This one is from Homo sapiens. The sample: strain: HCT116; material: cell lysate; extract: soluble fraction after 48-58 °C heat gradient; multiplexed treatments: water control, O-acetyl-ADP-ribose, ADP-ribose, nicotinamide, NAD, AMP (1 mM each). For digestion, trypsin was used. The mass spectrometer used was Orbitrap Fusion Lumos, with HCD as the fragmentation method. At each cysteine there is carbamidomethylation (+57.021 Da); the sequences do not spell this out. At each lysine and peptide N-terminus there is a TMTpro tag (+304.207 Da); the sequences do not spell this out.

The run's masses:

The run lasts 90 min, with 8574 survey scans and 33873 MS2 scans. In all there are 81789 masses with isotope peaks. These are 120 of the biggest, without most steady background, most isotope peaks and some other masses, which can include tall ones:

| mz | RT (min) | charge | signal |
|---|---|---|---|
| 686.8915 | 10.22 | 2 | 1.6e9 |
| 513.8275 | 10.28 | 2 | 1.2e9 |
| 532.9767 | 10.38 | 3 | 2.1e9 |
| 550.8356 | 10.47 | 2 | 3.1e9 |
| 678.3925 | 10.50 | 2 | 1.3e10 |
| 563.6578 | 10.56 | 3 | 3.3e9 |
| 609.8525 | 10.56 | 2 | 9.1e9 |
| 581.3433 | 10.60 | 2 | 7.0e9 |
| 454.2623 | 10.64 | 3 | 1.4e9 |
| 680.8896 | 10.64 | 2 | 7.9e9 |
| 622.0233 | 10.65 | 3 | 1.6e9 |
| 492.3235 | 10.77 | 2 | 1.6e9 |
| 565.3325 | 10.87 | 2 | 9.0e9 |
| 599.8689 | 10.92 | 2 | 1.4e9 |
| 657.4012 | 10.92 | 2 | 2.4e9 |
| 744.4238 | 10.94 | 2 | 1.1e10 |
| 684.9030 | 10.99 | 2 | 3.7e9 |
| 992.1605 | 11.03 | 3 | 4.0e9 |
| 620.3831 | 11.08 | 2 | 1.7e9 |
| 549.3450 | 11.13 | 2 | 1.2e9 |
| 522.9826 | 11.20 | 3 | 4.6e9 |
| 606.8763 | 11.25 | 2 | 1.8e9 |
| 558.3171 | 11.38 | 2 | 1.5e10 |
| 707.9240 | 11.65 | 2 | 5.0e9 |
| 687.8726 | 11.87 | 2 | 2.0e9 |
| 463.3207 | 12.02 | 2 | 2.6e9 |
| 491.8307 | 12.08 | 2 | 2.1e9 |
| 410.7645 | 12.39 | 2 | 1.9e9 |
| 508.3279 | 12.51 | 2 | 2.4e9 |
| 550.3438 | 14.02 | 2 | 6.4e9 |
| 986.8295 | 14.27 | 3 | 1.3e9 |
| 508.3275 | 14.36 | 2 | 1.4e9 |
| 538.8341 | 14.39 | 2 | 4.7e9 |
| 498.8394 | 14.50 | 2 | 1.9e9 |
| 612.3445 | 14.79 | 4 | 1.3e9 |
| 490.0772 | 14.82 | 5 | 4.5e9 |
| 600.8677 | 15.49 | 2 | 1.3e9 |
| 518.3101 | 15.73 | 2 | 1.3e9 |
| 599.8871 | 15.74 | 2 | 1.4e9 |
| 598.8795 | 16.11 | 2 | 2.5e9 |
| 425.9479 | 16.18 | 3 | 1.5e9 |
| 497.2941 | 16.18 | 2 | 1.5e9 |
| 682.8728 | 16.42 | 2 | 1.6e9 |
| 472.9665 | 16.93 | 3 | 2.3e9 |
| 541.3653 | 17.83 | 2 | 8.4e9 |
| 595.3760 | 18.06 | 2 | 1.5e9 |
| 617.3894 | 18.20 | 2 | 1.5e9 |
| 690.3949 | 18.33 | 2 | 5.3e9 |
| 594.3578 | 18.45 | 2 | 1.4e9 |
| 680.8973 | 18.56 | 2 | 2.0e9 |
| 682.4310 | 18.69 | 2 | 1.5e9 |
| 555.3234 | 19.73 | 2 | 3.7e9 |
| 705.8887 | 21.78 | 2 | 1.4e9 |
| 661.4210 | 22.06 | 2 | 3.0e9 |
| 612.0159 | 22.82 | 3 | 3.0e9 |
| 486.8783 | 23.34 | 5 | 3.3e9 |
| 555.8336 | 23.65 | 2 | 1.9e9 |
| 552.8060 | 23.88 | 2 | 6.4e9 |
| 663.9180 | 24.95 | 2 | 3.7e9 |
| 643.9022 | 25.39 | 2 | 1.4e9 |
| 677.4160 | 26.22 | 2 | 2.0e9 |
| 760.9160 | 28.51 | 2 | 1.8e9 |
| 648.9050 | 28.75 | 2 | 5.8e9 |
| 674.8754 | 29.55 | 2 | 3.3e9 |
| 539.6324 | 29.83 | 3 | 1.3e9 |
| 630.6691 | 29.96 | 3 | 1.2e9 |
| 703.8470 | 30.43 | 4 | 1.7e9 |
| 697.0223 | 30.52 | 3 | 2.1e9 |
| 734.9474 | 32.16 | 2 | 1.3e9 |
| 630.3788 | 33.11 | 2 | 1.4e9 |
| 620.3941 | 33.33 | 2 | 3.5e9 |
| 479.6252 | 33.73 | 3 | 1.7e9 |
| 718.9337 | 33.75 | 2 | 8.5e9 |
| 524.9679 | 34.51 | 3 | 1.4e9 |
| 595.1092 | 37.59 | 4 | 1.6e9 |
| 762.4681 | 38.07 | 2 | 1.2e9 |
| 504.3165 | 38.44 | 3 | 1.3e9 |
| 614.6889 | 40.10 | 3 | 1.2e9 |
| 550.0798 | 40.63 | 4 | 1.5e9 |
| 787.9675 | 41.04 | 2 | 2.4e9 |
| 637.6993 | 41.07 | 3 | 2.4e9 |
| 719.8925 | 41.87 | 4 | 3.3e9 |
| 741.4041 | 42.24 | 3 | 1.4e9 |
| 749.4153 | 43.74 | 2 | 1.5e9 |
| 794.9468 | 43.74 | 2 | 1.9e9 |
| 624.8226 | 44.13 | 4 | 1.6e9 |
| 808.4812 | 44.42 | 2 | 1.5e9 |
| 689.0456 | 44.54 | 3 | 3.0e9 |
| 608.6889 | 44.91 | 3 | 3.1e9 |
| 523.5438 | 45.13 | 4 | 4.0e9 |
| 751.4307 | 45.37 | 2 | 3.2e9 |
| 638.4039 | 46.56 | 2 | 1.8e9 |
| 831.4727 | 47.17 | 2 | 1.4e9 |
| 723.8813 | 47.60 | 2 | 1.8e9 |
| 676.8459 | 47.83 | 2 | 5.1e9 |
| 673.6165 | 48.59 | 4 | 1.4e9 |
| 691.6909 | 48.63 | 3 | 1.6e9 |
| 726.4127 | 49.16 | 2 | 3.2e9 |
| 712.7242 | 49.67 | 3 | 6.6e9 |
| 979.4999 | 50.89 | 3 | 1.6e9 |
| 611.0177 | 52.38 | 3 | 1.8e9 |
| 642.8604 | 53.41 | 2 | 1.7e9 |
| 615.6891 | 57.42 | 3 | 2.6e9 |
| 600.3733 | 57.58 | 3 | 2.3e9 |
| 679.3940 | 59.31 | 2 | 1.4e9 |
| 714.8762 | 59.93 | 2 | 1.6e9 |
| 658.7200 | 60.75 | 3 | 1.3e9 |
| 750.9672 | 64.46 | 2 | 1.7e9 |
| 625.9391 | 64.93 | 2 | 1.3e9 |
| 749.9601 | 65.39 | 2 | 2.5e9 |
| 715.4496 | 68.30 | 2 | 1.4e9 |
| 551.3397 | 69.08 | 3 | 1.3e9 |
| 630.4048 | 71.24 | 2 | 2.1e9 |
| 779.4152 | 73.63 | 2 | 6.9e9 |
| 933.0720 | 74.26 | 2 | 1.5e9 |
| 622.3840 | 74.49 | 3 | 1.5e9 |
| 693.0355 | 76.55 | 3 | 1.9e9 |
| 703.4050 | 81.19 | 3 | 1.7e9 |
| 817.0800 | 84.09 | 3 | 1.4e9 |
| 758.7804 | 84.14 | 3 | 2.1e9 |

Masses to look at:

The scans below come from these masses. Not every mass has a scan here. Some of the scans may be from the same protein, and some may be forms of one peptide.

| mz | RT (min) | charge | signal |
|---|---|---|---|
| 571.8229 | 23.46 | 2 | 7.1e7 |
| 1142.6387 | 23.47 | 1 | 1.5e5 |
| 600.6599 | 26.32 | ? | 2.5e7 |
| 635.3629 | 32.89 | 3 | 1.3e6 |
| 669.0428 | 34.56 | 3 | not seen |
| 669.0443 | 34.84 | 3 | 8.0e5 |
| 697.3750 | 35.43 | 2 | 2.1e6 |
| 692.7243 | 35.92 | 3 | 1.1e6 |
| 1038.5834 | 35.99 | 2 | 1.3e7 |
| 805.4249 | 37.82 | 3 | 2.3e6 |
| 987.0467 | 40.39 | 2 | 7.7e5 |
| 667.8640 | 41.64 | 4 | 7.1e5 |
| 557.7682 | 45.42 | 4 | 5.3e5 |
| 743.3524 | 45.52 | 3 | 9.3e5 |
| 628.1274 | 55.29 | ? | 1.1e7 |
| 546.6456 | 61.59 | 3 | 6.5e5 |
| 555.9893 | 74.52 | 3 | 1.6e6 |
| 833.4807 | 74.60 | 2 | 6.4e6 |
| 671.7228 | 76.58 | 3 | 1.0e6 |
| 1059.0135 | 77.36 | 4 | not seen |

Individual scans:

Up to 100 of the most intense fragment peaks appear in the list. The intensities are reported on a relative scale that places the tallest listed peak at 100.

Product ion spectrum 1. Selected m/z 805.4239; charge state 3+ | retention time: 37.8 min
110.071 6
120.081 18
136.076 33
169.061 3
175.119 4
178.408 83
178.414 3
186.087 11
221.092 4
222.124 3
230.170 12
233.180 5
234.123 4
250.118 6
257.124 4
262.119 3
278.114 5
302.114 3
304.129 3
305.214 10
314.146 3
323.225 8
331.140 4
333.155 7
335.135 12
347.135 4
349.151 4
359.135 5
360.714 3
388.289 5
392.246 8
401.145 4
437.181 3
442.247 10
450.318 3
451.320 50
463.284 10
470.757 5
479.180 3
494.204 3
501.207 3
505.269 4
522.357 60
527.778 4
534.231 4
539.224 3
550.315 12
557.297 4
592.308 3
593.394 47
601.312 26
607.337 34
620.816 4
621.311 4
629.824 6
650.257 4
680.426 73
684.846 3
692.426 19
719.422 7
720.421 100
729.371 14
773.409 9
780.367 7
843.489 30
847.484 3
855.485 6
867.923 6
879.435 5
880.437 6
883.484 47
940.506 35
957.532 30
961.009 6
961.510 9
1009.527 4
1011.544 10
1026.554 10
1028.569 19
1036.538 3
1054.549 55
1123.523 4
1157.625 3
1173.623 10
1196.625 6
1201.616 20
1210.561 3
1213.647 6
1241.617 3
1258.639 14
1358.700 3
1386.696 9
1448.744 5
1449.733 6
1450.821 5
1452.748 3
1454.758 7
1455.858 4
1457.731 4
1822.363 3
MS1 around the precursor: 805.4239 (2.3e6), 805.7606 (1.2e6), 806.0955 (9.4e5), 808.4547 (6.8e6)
Labelled peaks: b5 = 720.421, y4 = 680.426, y2 = 522.357, b8 = 1054.549, y1 = 451.320, b6 = 883.484, y3 = 593.394, b7 = 940.506, b4 = 607.337, imm(Y) = 136.076, y6 = 957.532, y5 = 843.489, b9 = 1201.616, a5 = 692.426, y7 = 1028.569, imm(F) = 120.081, y11-17(2+) = 729.371, b10 = 1258.639, int YGN = 335.135, b3 = 550.315, int GQ = 186.087, b2 = 463.284, a8 = 1026.554, intact tag = 305.214, a9 = 1173.623, y7-17 = 1011.544, b11 = 1386.696, b1 = 392.246, int FGQ = 333.155, y9 = 1213.647, int NY-28 = 250.118, a6 = 855.485, y9-17 = 1196.625, int NY = 278.114, y6-17(2+) = 470.757, int ANY = 349.151, b12 = 1457.731, int NF-28 = 234.123, int GQA = 257.124, int YG = 221.092, int QAN = 314.146, b10-17 = 1241.617, a11 = 1358.700, b8-18 = 1036.538, int NF = 262.119
Suggested sequence: SASGIYGNFGQANYSAAK
Match confidence: 99%
Competing matches: n/a
From: Peroxisomal multifunctional enzyme type 2 (HSD17B4, P51659)

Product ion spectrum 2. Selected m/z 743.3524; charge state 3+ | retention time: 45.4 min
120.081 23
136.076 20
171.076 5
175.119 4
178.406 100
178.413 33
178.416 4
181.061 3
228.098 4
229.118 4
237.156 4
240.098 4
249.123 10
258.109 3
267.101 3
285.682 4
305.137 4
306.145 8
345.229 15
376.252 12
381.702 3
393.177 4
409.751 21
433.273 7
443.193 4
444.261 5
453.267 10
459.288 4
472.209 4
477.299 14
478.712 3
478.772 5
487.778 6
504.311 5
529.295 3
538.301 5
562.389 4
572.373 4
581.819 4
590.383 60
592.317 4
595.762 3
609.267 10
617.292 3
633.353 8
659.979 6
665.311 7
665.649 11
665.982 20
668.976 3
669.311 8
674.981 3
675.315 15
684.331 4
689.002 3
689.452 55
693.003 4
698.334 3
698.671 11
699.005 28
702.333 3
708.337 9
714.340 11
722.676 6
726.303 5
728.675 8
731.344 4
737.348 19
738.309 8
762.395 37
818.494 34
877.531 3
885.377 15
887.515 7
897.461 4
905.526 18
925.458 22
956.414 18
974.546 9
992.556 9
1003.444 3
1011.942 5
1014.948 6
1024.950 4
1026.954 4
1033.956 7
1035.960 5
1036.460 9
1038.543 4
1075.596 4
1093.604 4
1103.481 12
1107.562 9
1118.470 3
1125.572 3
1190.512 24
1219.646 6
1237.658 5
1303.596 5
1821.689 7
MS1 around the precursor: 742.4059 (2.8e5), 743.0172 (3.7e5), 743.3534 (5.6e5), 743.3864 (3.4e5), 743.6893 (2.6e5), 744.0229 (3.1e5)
Labelled peaks: b4 = 762.395, y9 = 1190.512, imm(F) = 120.081, b5 = 925.458, imm(Y) = 136.076, prec-18(3+) = 737.348, y7 = 956.414, y6 = 885.377, y8 = 1103.481, y4 = 609.267, b7-18 = 1107.562, b3 = 633.353, int SFA = 306.145, y5 = 738.309, b1 = 433.273, b2 = 504.311, y10 = 1303.596, y4(2+) = 305.137, y1 = 175.119, y6(2+) = 443.193, a5 = 897.461, y3 = 472.209, b6 = 1038.543, y9(2+) = 595.762, y7(2+) = 478.712, b7 = 1125.572
Suggested sequence: QAEEYLSFAFEHCHR
Match confidence: 99%
Competing matches: n/a
From: PCI domain-containing protein 2 (PCID2, Q5JVF3)

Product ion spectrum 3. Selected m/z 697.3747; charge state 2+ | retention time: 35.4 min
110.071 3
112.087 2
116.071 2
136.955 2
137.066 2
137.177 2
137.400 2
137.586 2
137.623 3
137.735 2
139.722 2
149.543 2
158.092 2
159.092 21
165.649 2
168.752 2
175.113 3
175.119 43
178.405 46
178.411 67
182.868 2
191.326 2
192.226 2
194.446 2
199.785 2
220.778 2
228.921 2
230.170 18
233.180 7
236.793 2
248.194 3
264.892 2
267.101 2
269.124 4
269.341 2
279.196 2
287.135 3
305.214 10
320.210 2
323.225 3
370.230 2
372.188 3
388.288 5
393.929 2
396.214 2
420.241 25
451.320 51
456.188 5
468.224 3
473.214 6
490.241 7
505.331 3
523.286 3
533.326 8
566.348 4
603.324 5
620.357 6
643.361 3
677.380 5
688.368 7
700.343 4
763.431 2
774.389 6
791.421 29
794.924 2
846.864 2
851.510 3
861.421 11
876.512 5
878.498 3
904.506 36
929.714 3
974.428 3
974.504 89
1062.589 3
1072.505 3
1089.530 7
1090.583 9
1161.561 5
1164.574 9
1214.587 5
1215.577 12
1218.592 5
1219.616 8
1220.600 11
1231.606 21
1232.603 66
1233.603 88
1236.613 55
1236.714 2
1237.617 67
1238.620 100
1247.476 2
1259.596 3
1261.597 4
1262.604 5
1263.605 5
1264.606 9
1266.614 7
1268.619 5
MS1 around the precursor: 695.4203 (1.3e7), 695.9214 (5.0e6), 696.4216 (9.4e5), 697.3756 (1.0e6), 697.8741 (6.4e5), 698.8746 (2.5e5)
Labelled peaks: y8 = 974.504, y1 = 175.119, b6 = 904.506, b5 = 791.421, b1 = 420.241, imm(W) = 159.092, y7 = 861.421, intact tag = 305.214, b7 = 1090.583, b2 = 533.326, b8 = 1219.616, y3 = 490.241, prec-18(2+) = 688.368, y3-17 = 473.214, b3 = 620.357, y6 = 774.389, y4 = 603.324, b4 = 677.380, a6 = 876.512, y5-17 = 700.343, int LSGN = 372.188, a2 = 505.331, y2-17 = 287.135, a7 = 1062.589, a5 = 763.431, imm(R-17) = 112.087, y1-17 = 158.092
Suggested sequence: DLSGNLWER
Match confidence: 99%
Competing matches: n/a
From: UDP-sugar transporter protein SLC35A5 (SLC35A5, Q9BS91)

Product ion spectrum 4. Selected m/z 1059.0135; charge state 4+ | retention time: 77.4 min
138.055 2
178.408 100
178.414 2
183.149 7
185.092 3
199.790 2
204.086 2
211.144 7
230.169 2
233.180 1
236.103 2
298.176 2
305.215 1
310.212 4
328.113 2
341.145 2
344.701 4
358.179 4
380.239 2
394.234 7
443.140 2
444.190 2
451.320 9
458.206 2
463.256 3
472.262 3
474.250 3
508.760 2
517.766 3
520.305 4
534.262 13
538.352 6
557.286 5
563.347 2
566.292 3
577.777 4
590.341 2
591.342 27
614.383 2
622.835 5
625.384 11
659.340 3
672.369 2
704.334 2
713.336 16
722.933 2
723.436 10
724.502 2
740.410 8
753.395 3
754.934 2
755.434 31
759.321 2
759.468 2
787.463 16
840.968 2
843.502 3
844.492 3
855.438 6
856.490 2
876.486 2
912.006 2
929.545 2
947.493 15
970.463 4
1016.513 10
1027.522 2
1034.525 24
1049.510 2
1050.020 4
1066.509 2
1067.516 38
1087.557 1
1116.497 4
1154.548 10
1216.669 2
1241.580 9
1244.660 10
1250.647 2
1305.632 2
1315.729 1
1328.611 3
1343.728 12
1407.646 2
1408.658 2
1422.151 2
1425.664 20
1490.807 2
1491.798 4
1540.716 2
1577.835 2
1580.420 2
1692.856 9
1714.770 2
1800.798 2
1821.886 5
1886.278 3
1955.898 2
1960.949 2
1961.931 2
Labelled peaks: y7 = 1067.516, b3 = 591.342, b7 = 1034.525, y11 = 1425.664, b5 = 787.463, y11(2+) = 713.336, b6 = 947.493, y7(2+) = 534.262, b10 = 1343.728, y3 = 625.384, b7-18 = 1016.513, y8 = 1154.548, b9 = 1244.660, b13 = 1692.856, y1 = 451.320, y9 = 1241.580, y4 = 740.410, int PL = 211.144, int PL-28 = 183.149, y2 = 538.352, y5 = 855.438, int PLM[Oxidation] = 358.179, b2 = 520.305, y6 = 970.463, int PLV = 310.212, b11 isotope = 1491.798, y8(2+) = 577.777, y10 = 1328.611, int PLVFSD = 659.340, int SP = 185.092, y7-18 = 1049.510, b11 = 1490.807, a3 = 563.347, int SPL = 298.176, a5 = 759.468, y11-18(2+) = 704.334, y11-18 isotope = 1408.658, y11-18 = 1407.646, b12 = 1577.835, int PDDD = 443.140, int PDD = 328.113, int CSPL = 458.206, y15 = 1800.798, a9 = 1216.669, y31-18(2+) = 1714.770, int PVCS = 444.190, intact tag = 305.215, a10 = 1315.729
Suggested sequence: SQAPVCSPLVFSDPLM[Oxidation]GPASASSSNPSSSPDDDSSK
Match confidence: 99%
Competing matches: n/a
From: TBC1 domain family member 5 (TBC1D5, Q92609)

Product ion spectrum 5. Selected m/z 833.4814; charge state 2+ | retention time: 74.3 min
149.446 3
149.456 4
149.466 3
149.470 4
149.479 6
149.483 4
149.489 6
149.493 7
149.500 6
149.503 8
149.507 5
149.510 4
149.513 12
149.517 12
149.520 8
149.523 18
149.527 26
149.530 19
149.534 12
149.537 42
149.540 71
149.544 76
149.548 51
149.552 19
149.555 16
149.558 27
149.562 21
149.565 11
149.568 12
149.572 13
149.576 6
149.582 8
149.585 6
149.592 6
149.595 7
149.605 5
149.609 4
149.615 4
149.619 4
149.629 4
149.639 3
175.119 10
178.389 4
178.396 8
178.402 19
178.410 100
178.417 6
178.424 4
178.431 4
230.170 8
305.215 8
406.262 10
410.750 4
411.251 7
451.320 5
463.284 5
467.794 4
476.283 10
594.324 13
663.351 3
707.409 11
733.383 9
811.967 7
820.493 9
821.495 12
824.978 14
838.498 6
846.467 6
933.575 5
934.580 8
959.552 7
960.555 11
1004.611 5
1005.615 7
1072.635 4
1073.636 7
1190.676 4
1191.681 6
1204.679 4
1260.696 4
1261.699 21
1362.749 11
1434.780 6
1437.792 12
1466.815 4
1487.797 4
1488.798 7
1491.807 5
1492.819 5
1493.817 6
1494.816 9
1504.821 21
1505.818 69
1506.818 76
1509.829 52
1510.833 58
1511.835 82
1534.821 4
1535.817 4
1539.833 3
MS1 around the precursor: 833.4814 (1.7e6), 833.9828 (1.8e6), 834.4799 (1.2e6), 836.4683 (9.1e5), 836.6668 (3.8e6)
Labelled peaks: b3 = 594.324, b4 = 707.409, y1 = 175.119, y4 = 476.283, b1 = 406.262, b5 = 820.493, y7 = 733.383, intact tag = 305.215, y9 = 959.552, y8 = 846.467, b7 = 1004.611, b2 = 463.284, b6 = 933.575, y12 = 1260.696, y10 = 1072.635, b9 = 1190.676
Suggested sequence: TGMILLAGEITSR
Match confidence: 90%
Competing matches: n/a
From: S-adenosylmethionine synthase isoform type-2 (MAT2A, P31153)

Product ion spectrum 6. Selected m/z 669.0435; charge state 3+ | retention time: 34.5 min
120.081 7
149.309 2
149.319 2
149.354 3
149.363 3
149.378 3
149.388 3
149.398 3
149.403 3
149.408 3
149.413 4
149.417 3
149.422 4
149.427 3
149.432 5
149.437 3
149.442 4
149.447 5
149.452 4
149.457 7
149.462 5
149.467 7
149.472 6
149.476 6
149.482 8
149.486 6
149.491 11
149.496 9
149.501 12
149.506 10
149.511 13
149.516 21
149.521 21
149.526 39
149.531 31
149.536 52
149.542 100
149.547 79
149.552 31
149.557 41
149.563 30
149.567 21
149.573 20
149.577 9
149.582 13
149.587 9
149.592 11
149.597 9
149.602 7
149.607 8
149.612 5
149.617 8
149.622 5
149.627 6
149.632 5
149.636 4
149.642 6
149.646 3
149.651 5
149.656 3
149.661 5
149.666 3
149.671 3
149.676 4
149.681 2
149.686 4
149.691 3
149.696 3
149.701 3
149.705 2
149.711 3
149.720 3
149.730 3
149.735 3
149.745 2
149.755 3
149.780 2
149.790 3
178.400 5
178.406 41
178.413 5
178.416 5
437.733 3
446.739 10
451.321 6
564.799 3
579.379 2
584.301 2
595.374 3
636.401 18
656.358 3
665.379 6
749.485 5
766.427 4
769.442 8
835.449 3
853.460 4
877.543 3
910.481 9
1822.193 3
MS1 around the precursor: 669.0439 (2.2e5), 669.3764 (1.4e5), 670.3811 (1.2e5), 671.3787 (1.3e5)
Labelled peaks: y3 = 636.401, b7 = 910.481, imm(F) = 120.081, y1 = 451.321, b4 = 665.379, y4 = 749.485, b5 = 766.427, b6 = 853.460, b6-18 = 835.449, y6 = 877.543, y2 = 579.379
Suggested sequence: TSTATSGFAGAIGQK
Match confidence: 90%
Competing matches: n/a
From: Peroxisomal multifunctional enzyme type 2 (HSD17B4, P51659)

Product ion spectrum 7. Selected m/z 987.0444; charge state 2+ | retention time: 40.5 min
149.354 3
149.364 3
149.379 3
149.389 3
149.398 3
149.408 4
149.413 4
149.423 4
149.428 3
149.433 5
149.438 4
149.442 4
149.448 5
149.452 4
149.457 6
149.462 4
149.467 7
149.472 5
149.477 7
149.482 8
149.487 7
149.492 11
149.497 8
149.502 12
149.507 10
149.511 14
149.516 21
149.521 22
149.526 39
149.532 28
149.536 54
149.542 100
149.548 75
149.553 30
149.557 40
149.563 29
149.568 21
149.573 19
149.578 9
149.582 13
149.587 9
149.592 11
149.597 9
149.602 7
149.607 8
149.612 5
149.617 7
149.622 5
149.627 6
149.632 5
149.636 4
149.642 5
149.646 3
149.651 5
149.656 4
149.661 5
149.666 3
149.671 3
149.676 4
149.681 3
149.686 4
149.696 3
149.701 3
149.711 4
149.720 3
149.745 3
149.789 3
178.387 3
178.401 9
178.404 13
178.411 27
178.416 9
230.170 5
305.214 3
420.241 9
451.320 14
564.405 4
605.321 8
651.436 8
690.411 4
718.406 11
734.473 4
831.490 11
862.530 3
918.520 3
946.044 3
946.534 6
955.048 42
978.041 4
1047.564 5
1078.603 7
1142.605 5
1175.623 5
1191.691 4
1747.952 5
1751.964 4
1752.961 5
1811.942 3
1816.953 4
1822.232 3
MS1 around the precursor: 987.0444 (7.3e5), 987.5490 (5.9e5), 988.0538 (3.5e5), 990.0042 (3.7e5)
Labelled peaks: prec-64(2+) = 955.048, y1 = 451.320, b5 = 831.490, b4 = 718.406, b1 = 420.241, y3 = 651.436, b3 = 605.321, y7-64 = 1078.603, y7 = 1142.605, b8 = 1175.623, b7 = 1047.564, y2 = 564.405, a4 = 690.411, y8-64 = 1191.691, y4-64 = 734.473, prec-18(2+) = 978.041, intact tag = 305.214, b6 = 918.520, y5-64 = 862.530
Suggested sequence: DANILSEQM[Oxidation]SLK
Match confidence: 90%
Competing matches: n/a
From: Calmodulin-regulated spectrin-associated protein 1 (CAMSAP1, Q5T5Y3)

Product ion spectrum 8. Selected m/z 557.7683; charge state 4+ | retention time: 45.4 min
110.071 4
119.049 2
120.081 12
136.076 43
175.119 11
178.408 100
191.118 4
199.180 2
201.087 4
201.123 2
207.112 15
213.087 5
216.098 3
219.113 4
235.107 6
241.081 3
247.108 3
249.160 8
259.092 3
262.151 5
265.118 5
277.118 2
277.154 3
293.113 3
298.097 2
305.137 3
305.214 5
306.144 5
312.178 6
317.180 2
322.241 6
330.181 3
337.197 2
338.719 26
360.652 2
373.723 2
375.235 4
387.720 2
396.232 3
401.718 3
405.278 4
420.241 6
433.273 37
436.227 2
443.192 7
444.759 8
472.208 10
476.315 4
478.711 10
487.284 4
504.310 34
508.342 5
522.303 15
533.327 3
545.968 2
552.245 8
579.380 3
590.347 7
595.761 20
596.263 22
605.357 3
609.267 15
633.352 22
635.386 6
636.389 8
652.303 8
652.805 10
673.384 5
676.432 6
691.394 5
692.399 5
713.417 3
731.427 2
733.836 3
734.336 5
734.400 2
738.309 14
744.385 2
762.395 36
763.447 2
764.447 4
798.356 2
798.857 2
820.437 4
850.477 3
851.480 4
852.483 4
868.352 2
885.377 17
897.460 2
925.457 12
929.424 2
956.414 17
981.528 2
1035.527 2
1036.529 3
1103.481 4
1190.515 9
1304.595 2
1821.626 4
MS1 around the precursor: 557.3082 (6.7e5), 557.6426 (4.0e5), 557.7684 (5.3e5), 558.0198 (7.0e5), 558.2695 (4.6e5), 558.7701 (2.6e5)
The same neutral mass as scan 2, in a different charge state and at about the same time. Shared peaks include scan 2's y5, y6, y6(2+), y7, y7(2+), y8, y9 and y9(2+).
Labelled peaks: imm(Y) = 136.076, b1 = 433.273, b4 = 762.395, b2 = 504.310, b3 = 633.352, y9(2+) isotope = 596.263, y9(2+) = 595.761, y6 = 885.377, y7 = 956.414, y4 = 609.267, int SF-28 = 207.112, y5 = 738.309, imm(F) = 120.081, b5 = 925.457, y1 = 175.119, y3 = 472.208, y10(2+) isotope = 652.805, y7(2+) = 478.711, y9 = 1190.515, y8(2+) = 552.245, int YL-28 = 249.160, y10(2+) = 652.303, y6(2+) = 443.192, y2 = 312.178, int SF = 235.107, intact tag = 305.214, int SFA = 306.144, int EY-28 = 265.118, y11(2+) isotope = 734.336, b2-17 = 487.284, y8 = 1103.481, int AE = 201.087, a1 = 405.278, int FA-28 = 191.118, a2 = 476.315, imm(H) = 110.071, int FA = 219.113, int EE = 259.092, a3 = 605.357, y4(2+) = 305.137, int YL = 277.154, int EE-18 = 241.081, y11(2+) = 733.836, int EY = 293.113, int HC = 298.097, y5-18(2+) = 360.652, int LS = 201.123, b4-18 = 744.385, y6-17 = 868.352, y12(2+) isotope = 798.857, int FE = 277.118, a4 = 734.400, y12(2+) = 798.356, a5 = 897.460
Suggested sequence: QAEEYLSFAFEHCHR
Match confidence: 99%
Competing matches: n/a
From: PCI domain-containing protein 2 (PCID2, Q5JVF3)

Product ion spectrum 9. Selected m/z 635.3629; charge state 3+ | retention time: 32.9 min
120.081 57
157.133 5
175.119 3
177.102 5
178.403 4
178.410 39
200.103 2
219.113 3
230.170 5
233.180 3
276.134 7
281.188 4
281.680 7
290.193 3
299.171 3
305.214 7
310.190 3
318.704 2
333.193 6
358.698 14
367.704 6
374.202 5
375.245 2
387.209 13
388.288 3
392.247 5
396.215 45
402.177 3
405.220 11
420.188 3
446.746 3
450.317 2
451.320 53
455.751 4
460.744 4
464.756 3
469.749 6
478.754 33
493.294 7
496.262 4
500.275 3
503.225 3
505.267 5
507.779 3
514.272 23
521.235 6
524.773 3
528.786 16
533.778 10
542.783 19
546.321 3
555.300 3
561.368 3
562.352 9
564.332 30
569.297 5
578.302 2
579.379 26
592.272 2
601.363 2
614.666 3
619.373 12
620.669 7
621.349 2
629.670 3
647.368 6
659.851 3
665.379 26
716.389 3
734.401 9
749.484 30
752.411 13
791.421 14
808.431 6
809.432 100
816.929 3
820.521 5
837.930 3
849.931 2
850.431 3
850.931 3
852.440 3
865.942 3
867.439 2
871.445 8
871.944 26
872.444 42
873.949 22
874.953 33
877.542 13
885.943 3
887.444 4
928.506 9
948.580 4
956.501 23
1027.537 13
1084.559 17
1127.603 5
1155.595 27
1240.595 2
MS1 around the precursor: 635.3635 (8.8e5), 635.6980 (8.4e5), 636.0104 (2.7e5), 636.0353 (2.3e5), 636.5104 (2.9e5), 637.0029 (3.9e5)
Against scan 6, the neutral mass is about 101.04 Da lighter. Shared peaks include scan 6's y1, y2, y4 and y6. Moved by the same mass: that scan's b4 to 564.332 (b3 here), b5 to 665.379 (b4 here), b6 to 752.411 (b5 here), b7 to 809.432 (b6 here).
Labelled peaks: b6 = 809.432, imm(F) = 120.081, y1 = 451.320, b3 = 564.332, y4 = 749.484, b10 = 1155.595, b4 = 665.379, y2 = 579.379, b7 = 956.501, b9 = 1084.559, b6-18 = 791.421, y6 = 877.542, b5 = 752.411, b8 = 1027.537, y3-17 = 619.373, y2-17 = 562.352, a7 = 928.506, b5-18 = 734.401, b2 = 493.294, y2-17(2+) = 281.680, int GFA = 276.134, intact tag = 305.214, b4-18 = 647.368, b1 = 392.247, a10 = 1127.603, y5 = 820.521, y7 = 948.580, b3-18 = 546.321, y2-18 = 561.368, int FA = 219.113, int IGQ = 299.171, y3-17(2+) = 310.190, y2(2+) = 290.193, int AGA = 200.103, y3(2+) = 318.704, y4(2+) = 375.245
Suggested sequence: STATSGFAGAIGQK
Match confidence: 99%
Competing matches: n/a
From: Peroxisomal multifunctional enzyme type 2 (HSD17B4, P51659)

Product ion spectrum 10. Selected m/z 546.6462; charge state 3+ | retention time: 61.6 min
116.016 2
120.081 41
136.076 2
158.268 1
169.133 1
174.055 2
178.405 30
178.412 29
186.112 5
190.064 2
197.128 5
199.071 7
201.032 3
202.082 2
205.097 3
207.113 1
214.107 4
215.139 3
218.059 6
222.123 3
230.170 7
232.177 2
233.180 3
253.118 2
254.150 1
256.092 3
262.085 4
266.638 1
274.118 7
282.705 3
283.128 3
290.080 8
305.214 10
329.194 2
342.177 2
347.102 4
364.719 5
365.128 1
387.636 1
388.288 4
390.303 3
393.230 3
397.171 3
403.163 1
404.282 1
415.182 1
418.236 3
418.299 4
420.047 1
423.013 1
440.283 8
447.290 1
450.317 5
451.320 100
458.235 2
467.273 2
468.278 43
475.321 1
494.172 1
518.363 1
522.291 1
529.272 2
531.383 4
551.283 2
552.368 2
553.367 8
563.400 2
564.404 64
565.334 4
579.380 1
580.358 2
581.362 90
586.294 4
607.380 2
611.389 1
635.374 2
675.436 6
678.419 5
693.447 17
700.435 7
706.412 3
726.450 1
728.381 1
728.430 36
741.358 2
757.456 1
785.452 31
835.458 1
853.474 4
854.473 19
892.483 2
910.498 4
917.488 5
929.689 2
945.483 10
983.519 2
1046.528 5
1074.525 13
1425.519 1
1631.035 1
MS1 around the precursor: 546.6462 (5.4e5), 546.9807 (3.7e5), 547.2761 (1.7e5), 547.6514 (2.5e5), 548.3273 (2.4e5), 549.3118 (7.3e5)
Labelled peaks: y1 = 451.320, b2 = 581.362, y2 = 564.404, b1 = 468.278, imm(F) = 120.081, b3 = 728.430, b4 = 785.452, y3 = 693.447, b6 = 1074.525, intact tag = 305.214, b5 = 945.483, a1 = 440.283, int CE = 290.080, a2 = 553.367, a3 = 700.435, y3-18 = 675.436, int GC = 218.059, a6 = 1046.528, a5 = 917.488, int CE-28 = 262.085, y4 = 853.474, y5 = 910.498, int GCE = 347.102, int FG = 205.097, y4-18(2+) = 418.236, y2(2+) = 282.705, y5-18 = 892.483, int GC-28 = 190.064, imm(Y) = 136.076, int CEL = 403.163, int FGCE = 494.172, int FGC = 365.128, a4 = 757.456
Suggested sequence: YLFGCELK
Match confidence: 99%
Competing matches: n/a
From: Nucleophosmin (NPM1, P06748)

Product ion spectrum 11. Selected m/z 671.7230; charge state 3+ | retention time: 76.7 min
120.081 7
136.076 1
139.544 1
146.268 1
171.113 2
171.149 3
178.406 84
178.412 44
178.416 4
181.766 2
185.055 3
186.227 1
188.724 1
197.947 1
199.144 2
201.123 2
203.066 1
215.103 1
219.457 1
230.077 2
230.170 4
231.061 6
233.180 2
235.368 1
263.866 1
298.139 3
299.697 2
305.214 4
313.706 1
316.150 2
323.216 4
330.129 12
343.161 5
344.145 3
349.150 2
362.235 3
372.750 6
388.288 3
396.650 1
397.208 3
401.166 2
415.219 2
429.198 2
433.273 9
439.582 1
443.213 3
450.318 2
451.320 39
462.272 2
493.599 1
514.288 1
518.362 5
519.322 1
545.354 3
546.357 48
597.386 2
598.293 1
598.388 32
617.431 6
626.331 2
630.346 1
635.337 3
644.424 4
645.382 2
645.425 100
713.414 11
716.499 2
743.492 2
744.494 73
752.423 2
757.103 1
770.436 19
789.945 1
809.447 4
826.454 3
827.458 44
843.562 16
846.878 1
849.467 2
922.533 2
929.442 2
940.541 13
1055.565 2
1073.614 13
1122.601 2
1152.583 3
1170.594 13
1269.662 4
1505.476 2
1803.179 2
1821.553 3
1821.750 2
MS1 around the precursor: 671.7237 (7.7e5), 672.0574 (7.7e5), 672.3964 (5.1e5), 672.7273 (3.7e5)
Labelled peaks: b4 = 645.425, b5 = 744.494, b3 = 546.357, y5 = 827.458, y1 = 451.320, y2 = 598.388, y4 = 770.436, b6 = 843.562, b8 = 1073.614, y8 = 1170.594, y6 = 940.541, int VN[Deamidated]D = 330.129, y3 = 713.414, b2 = 433.273, imm(F) = 120.081, a4 = 617.431, int N[Deamidated]D = 231.061, int DLGG = 343.161, a3 = 518.362, y9 = 1269.662, y5-18 = 809.447, intact tag = 305.214, y8-18 = 1152.583, int VV-28 = 171.149, int N[Deamidated]DL = 344.145, int VN[Deamidated]DL = 443.213, y9(2+) = 635.337, b1 = 362.235, int VVN[Deamidated]D = 429.198, y4-18 = 752.423, y7 = 1055.565, int GGD = 230.077, int VV = 199.144, int N[Deamidated]DLG = 401.166, y2(2+) = 299.697, int LG = 171.113, a5 = 716.499, y9-18(2+) = 626.331, y6-18 = 922.533, int N[Deamidated]D-28 = 203.066, int VN[Deamidated] = 215.103
Suggested sequence: GALVVVN[Deamidated]DLGGDFK
Match confidence: 99%
Competing matches: n/a
From: Peroxisomal multifunctional enzyme type 2 (HSD17B4, P51659)

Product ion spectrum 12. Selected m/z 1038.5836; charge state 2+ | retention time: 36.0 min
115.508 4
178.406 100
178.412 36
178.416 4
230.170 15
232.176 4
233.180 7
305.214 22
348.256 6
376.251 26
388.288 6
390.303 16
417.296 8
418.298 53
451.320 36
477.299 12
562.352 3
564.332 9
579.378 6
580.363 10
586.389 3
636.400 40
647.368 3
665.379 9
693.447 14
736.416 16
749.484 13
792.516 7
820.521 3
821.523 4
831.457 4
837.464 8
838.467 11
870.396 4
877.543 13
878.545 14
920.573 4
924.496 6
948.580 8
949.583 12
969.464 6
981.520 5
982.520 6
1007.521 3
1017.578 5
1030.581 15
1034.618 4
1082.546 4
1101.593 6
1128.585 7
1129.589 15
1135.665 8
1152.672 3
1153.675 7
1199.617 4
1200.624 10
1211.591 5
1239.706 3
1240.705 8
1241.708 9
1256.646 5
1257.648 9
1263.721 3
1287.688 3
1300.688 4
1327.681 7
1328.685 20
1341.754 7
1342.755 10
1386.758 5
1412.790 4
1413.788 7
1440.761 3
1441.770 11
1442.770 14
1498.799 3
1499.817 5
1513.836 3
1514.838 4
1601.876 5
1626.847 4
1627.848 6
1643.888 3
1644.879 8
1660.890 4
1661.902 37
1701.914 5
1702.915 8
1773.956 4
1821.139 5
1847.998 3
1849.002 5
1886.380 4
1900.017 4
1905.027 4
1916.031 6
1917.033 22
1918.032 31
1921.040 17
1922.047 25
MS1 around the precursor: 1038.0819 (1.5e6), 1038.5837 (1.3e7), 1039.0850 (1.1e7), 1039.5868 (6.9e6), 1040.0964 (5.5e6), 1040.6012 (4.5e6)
Against scan 6, this peptide measures about 71.04 Da heavier. The peaks in common include that scan's y1, y2, y3, y4 and y6. Moved by the same mass: that scan's b4 to 736.416 (b5 here), b5 to 837.464 (b6 here), b6 to 924.496 (b7 here), b7 to 981.520 (b8 here).
Labelled peaks: y3 = 636.400, y1 = 451.320, b1 = 376.251, intact tag = 305.214, b5 = 736.416, y6 isotope = 878.545, y6 = 877.543, y4 = 749.484, b2 = 477.299, b3 = 564.332, b4 = 665.379, y7 = 948.580, b6 = 837.464, b9 = 1128.585, b12 = 1327.681, b7 = 924.496, y2 = 579.378, a1 = 348.256, b11 = 1256.646, b8 = 981.520, b10 = 1199.617, y9 = 1152.672, b4-18 = 647.368, y10 = 1239.706, y5 = 820.521, y2-17 = 562.352, b13 = 1440.761
Suggested sequence: ATSTATSGFAGAIGQK
Match confidence: 99%
Competing matches: n/a
From: Peroxisomal multifunctional enzyme type 2 (HSD17B4, P51659)

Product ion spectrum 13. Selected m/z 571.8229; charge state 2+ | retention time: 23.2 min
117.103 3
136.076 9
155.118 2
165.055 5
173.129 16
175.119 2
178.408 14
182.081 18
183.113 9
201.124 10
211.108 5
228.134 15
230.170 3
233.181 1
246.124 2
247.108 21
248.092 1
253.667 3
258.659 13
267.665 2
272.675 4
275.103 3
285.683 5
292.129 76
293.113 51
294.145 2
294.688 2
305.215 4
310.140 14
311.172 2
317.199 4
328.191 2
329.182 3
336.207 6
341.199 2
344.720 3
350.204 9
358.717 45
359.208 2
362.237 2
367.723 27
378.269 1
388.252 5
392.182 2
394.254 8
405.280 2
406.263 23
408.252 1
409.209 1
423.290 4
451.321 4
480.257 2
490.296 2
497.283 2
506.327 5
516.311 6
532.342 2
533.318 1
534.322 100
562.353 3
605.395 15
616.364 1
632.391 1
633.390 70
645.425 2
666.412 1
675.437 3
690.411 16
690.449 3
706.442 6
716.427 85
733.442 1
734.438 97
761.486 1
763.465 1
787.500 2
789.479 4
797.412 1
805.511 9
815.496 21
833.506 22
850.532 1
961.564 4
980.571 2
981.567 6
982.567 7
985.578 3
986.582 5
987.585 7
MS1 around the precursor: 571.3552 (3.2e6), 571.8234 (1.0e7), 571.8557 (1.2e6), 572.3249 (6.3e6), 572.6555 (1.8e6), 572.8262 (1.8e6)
Labelled peaks: b2 = 534.322, b4 = 734.438, b4-18 = 716.427, y2-18 = 292.129, b3 = 633.390, y2-17 = 293.113, b1 = 406.263, b5 = 833.506, b5-18 = 815.496, y1 = 182.081, int VT-28 = 173.129, int QV = 228.134, a3 = 605.395, y2 = 310.140, int VT = 201.124, a5 = 805.511, int VT-18 = 183.113, imm(Y) = 136.076, b2-18 = 516.311, a4 = 706.442, a2 = 506.327, b6 = 961.564, intact tag = 305.215, int QVT = 329.182, y3-17 = 392.182, int QVT-18 = 311.172, b3-17 = 616.364, y3 = 409.209, a1 = 378.269
Suggested sequence: TQVTVQY
Match confidence: 99%
Competing matches: n/a
From: S-adenosylmethionine synthase isoform type-2 (MAT2A, P31153) (or a close relative)

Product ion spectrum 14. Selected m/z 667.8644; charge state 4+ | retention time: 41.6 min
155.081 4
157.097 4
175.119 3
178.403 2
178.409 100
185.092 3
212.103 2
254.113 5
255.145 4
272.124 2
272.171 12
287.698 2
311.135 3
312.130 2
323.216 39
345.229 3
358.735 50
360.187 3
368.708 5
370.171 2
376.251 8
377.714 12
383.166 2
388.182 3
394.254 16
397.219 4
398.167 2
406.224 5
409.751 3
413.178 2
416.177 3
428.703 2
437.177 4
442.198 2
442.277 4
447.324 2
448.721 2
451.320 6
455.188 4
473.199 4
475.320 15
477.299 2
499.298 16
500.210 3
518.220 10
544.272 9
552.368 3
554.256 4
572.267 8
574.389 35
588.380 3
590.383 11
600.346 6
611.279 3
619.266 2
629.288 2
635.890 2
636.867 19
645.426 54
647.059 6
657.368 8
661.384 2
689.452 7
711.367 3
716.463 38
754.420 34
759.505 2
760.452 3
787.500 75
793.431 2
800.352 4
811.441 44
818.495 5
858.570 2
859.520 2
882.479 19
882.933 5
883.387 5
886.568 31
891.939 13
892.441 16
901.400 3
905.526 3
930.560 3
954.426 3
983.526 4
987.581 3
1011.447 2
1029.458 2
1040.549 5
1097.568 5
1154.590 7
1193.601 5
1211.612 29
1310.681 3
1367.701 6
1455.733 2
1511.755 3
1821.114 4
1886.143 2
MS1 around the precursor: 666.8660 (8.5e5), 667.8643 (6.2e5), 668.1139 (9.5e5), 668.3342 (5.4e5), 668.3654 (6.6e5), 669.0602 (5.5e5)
Labelled peaks: b6 = 787.500, b4 = 645.426, y9 = 811.441, b5 = 716.463, b3 = 574.389, y8 = 754.420, b7 = 886.568, y15 = 1211.612, y10 = 882.479, y22(2+) isotope = 892.441, y5 = 499.298, b2 = 475.320, y22(2+) = 891.939, y8(2+) = 377.714, y2 = 272.171, b1 = 376.251, y7 = 657.368, y14 = 1154.590, y6 = 600.346, y17 = 1367.701, y22-18(2+) = 882.933, y15-18 = 1193.601, y9(2+) = 406.224, y12 = 1040.549, int PSS-18 = 254.113, y13 = 1097.568, y8-18(2+) = 368.708, y11 = 983.526, y9-18(2+) = 397.219, int GV = 157.097, int GP = 155.081, int PSSGSG = 473.199, y2-17 = 255.145, y4 = 442.277, y16 = 1310.681, int PS = 185.092, int PSSGS = 416.177, y19 = 1511.755, y1 = 175.119, int PSS = 272.124, a6 = 759.505, int PGTGG = 370.171, y9-18 = 793.431, int GPG = 212.103, a2 = 447.324, a7 = 858.570
Suggested sequence: AVVAAAVPSSGSGVGGGGTAGPGTGGLPR
Match confidence: 99%
Competing matches: n/a
From: Mitochondrial import receptor subunit TOM70 (TOMM70, O94826)

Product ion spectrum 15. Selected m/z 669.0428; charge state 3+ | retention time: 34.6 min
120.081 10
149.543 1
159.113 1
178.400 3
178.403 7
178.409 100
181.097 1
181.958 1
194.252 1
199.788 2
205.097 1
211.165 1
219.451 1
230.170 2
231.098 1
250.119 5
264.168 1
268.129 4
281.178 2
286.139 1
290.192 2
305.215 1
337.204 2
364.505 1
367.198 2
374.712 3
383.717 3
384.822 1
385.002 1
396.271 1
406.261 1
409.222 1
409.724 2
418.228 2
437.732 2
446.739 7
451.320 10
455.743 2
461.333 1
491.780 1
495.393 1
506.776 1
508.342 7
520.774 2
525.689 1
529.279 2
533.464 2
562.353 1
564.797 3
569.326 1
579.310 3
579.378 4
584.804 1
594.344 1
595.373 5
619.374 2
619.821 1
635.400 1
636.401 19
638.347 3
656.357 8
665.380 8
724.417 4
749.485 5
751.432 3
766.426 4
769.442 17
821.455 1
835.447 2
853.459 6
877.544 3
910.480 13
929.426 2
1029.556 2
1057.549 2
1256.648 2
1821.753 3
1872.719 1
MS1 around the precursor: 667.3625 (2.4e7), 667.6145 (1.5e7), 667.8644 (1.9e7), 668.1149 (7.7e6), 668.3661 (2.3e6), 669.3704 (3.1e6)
Same precursor as scan 6 and at about the same time. The peaks in common include that scan's b5, b6, b7, y1, y2, y3, y4 and y6.
Labelled peaks: y3 = 636.401, b7 = 910.480, y1 = 451.320, imm(F) = 120.081, b4 = 665.380, b6 = 853.459, y4 = 749.485, b5 = 766.426, y2 = 579.378, y6 = 877.544, y3-17 = 619.374, b8 = 1057.549, b6-18 = 835.447, b11 = 1256.648, y2(2+) = 290.192, a8 = 1029.556, intact tag = 305.215, b1 = 406.261, b3 = 594.344, y2-17 = 562.353
Suggested sequence: TSTATSGFAGAIGQK
Match confidence: 99%
Competing matches: n/a
From: Peroxisomal multifunctional enzyme type 2 (HSD17B4, P51659)

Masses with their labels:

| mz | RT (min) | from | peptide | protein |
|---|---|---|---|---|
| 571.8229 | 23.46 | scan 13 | TQVTVQY | MAT2A (or a close relative) |
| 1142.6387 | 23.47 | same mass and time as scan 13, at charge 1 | TQVTVQY | MAT2A (or a close relative) |
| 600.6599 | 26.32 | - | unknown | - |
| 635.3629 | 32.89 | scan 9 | STATSGFAGAIGQK | HSD17B4 |
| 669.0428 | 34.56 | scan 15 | TSTATSGFAGAIGQK | HSD17B4 |
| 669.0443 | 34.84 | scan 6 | TSTATSGFAGAIGQK | HSD17B4 |
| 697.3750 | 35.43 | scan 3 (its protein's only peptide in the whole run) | DLSGNLWER | SLC35A5 (rests on one peptide) |
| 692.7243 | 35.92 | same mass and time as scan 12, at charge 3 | ATSTATSGFAGAIGQK | HSD17B4 |
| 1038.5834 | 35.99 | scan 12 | ATSTATSGFAGAIGQK | HSD17B4 |
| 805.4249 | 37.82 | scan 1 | SASGIYGNFGQANYSAAK | HSD17B4 |
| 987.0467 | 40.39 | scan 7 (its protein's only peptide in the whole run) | DANILSEQM[Oxidation]SLK | CAMSAP1 (rests on one peptide) |
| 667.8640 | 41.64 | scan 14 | AVVAAAVPSSGSGVGGGGTAGPGTGGLPR | TOMM70 |
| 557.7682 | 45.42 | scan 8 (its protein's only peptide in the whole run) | QAEEYLSFAFEHCHR | PCID2 (rests on one peptide) |
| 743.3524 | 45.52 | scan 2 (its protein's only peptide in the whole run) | QAEEYLSFAFEHCHR | PCID2 (rests on one peptide) |
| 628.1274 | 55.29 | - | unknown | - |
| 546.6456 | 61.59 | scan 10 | YLFGCELK | NPM1 |
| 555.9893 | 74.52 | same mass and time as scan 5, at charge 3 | TGMILLAGEITSR | MAT2A |
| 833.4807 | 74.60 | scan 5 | TGMILLAGEITSR | MAT2A |
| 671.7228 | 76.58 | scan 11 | GALVVVN[Deamidated]DLGGDFK | HSD17B4 |
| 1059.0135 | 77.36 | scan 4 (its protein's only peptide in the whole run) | SQAPVCSPLVFSDPLM[Oxidation]GPASASSSNPSSSPDDDSSK | TBC1D5 (rests on one peptide) |

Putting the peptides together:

- Scans 1, 6, 9, 11, 12 and 15: 5 peptides of Peroxisomal multifunctional enzyme type 2 (HSD17B4, P51659). These scans cover residues 33-46, 151-168 and 316-331 of its 736 residues.
- Scans 5 and 13: 2 peptides of S-adenosylmethionine synthase isoform type-2 (MAT2A, P31153). These scans cover residues 62-74 and 182-188 of its 395 residues. 1 of the peptides could also come from a close relative.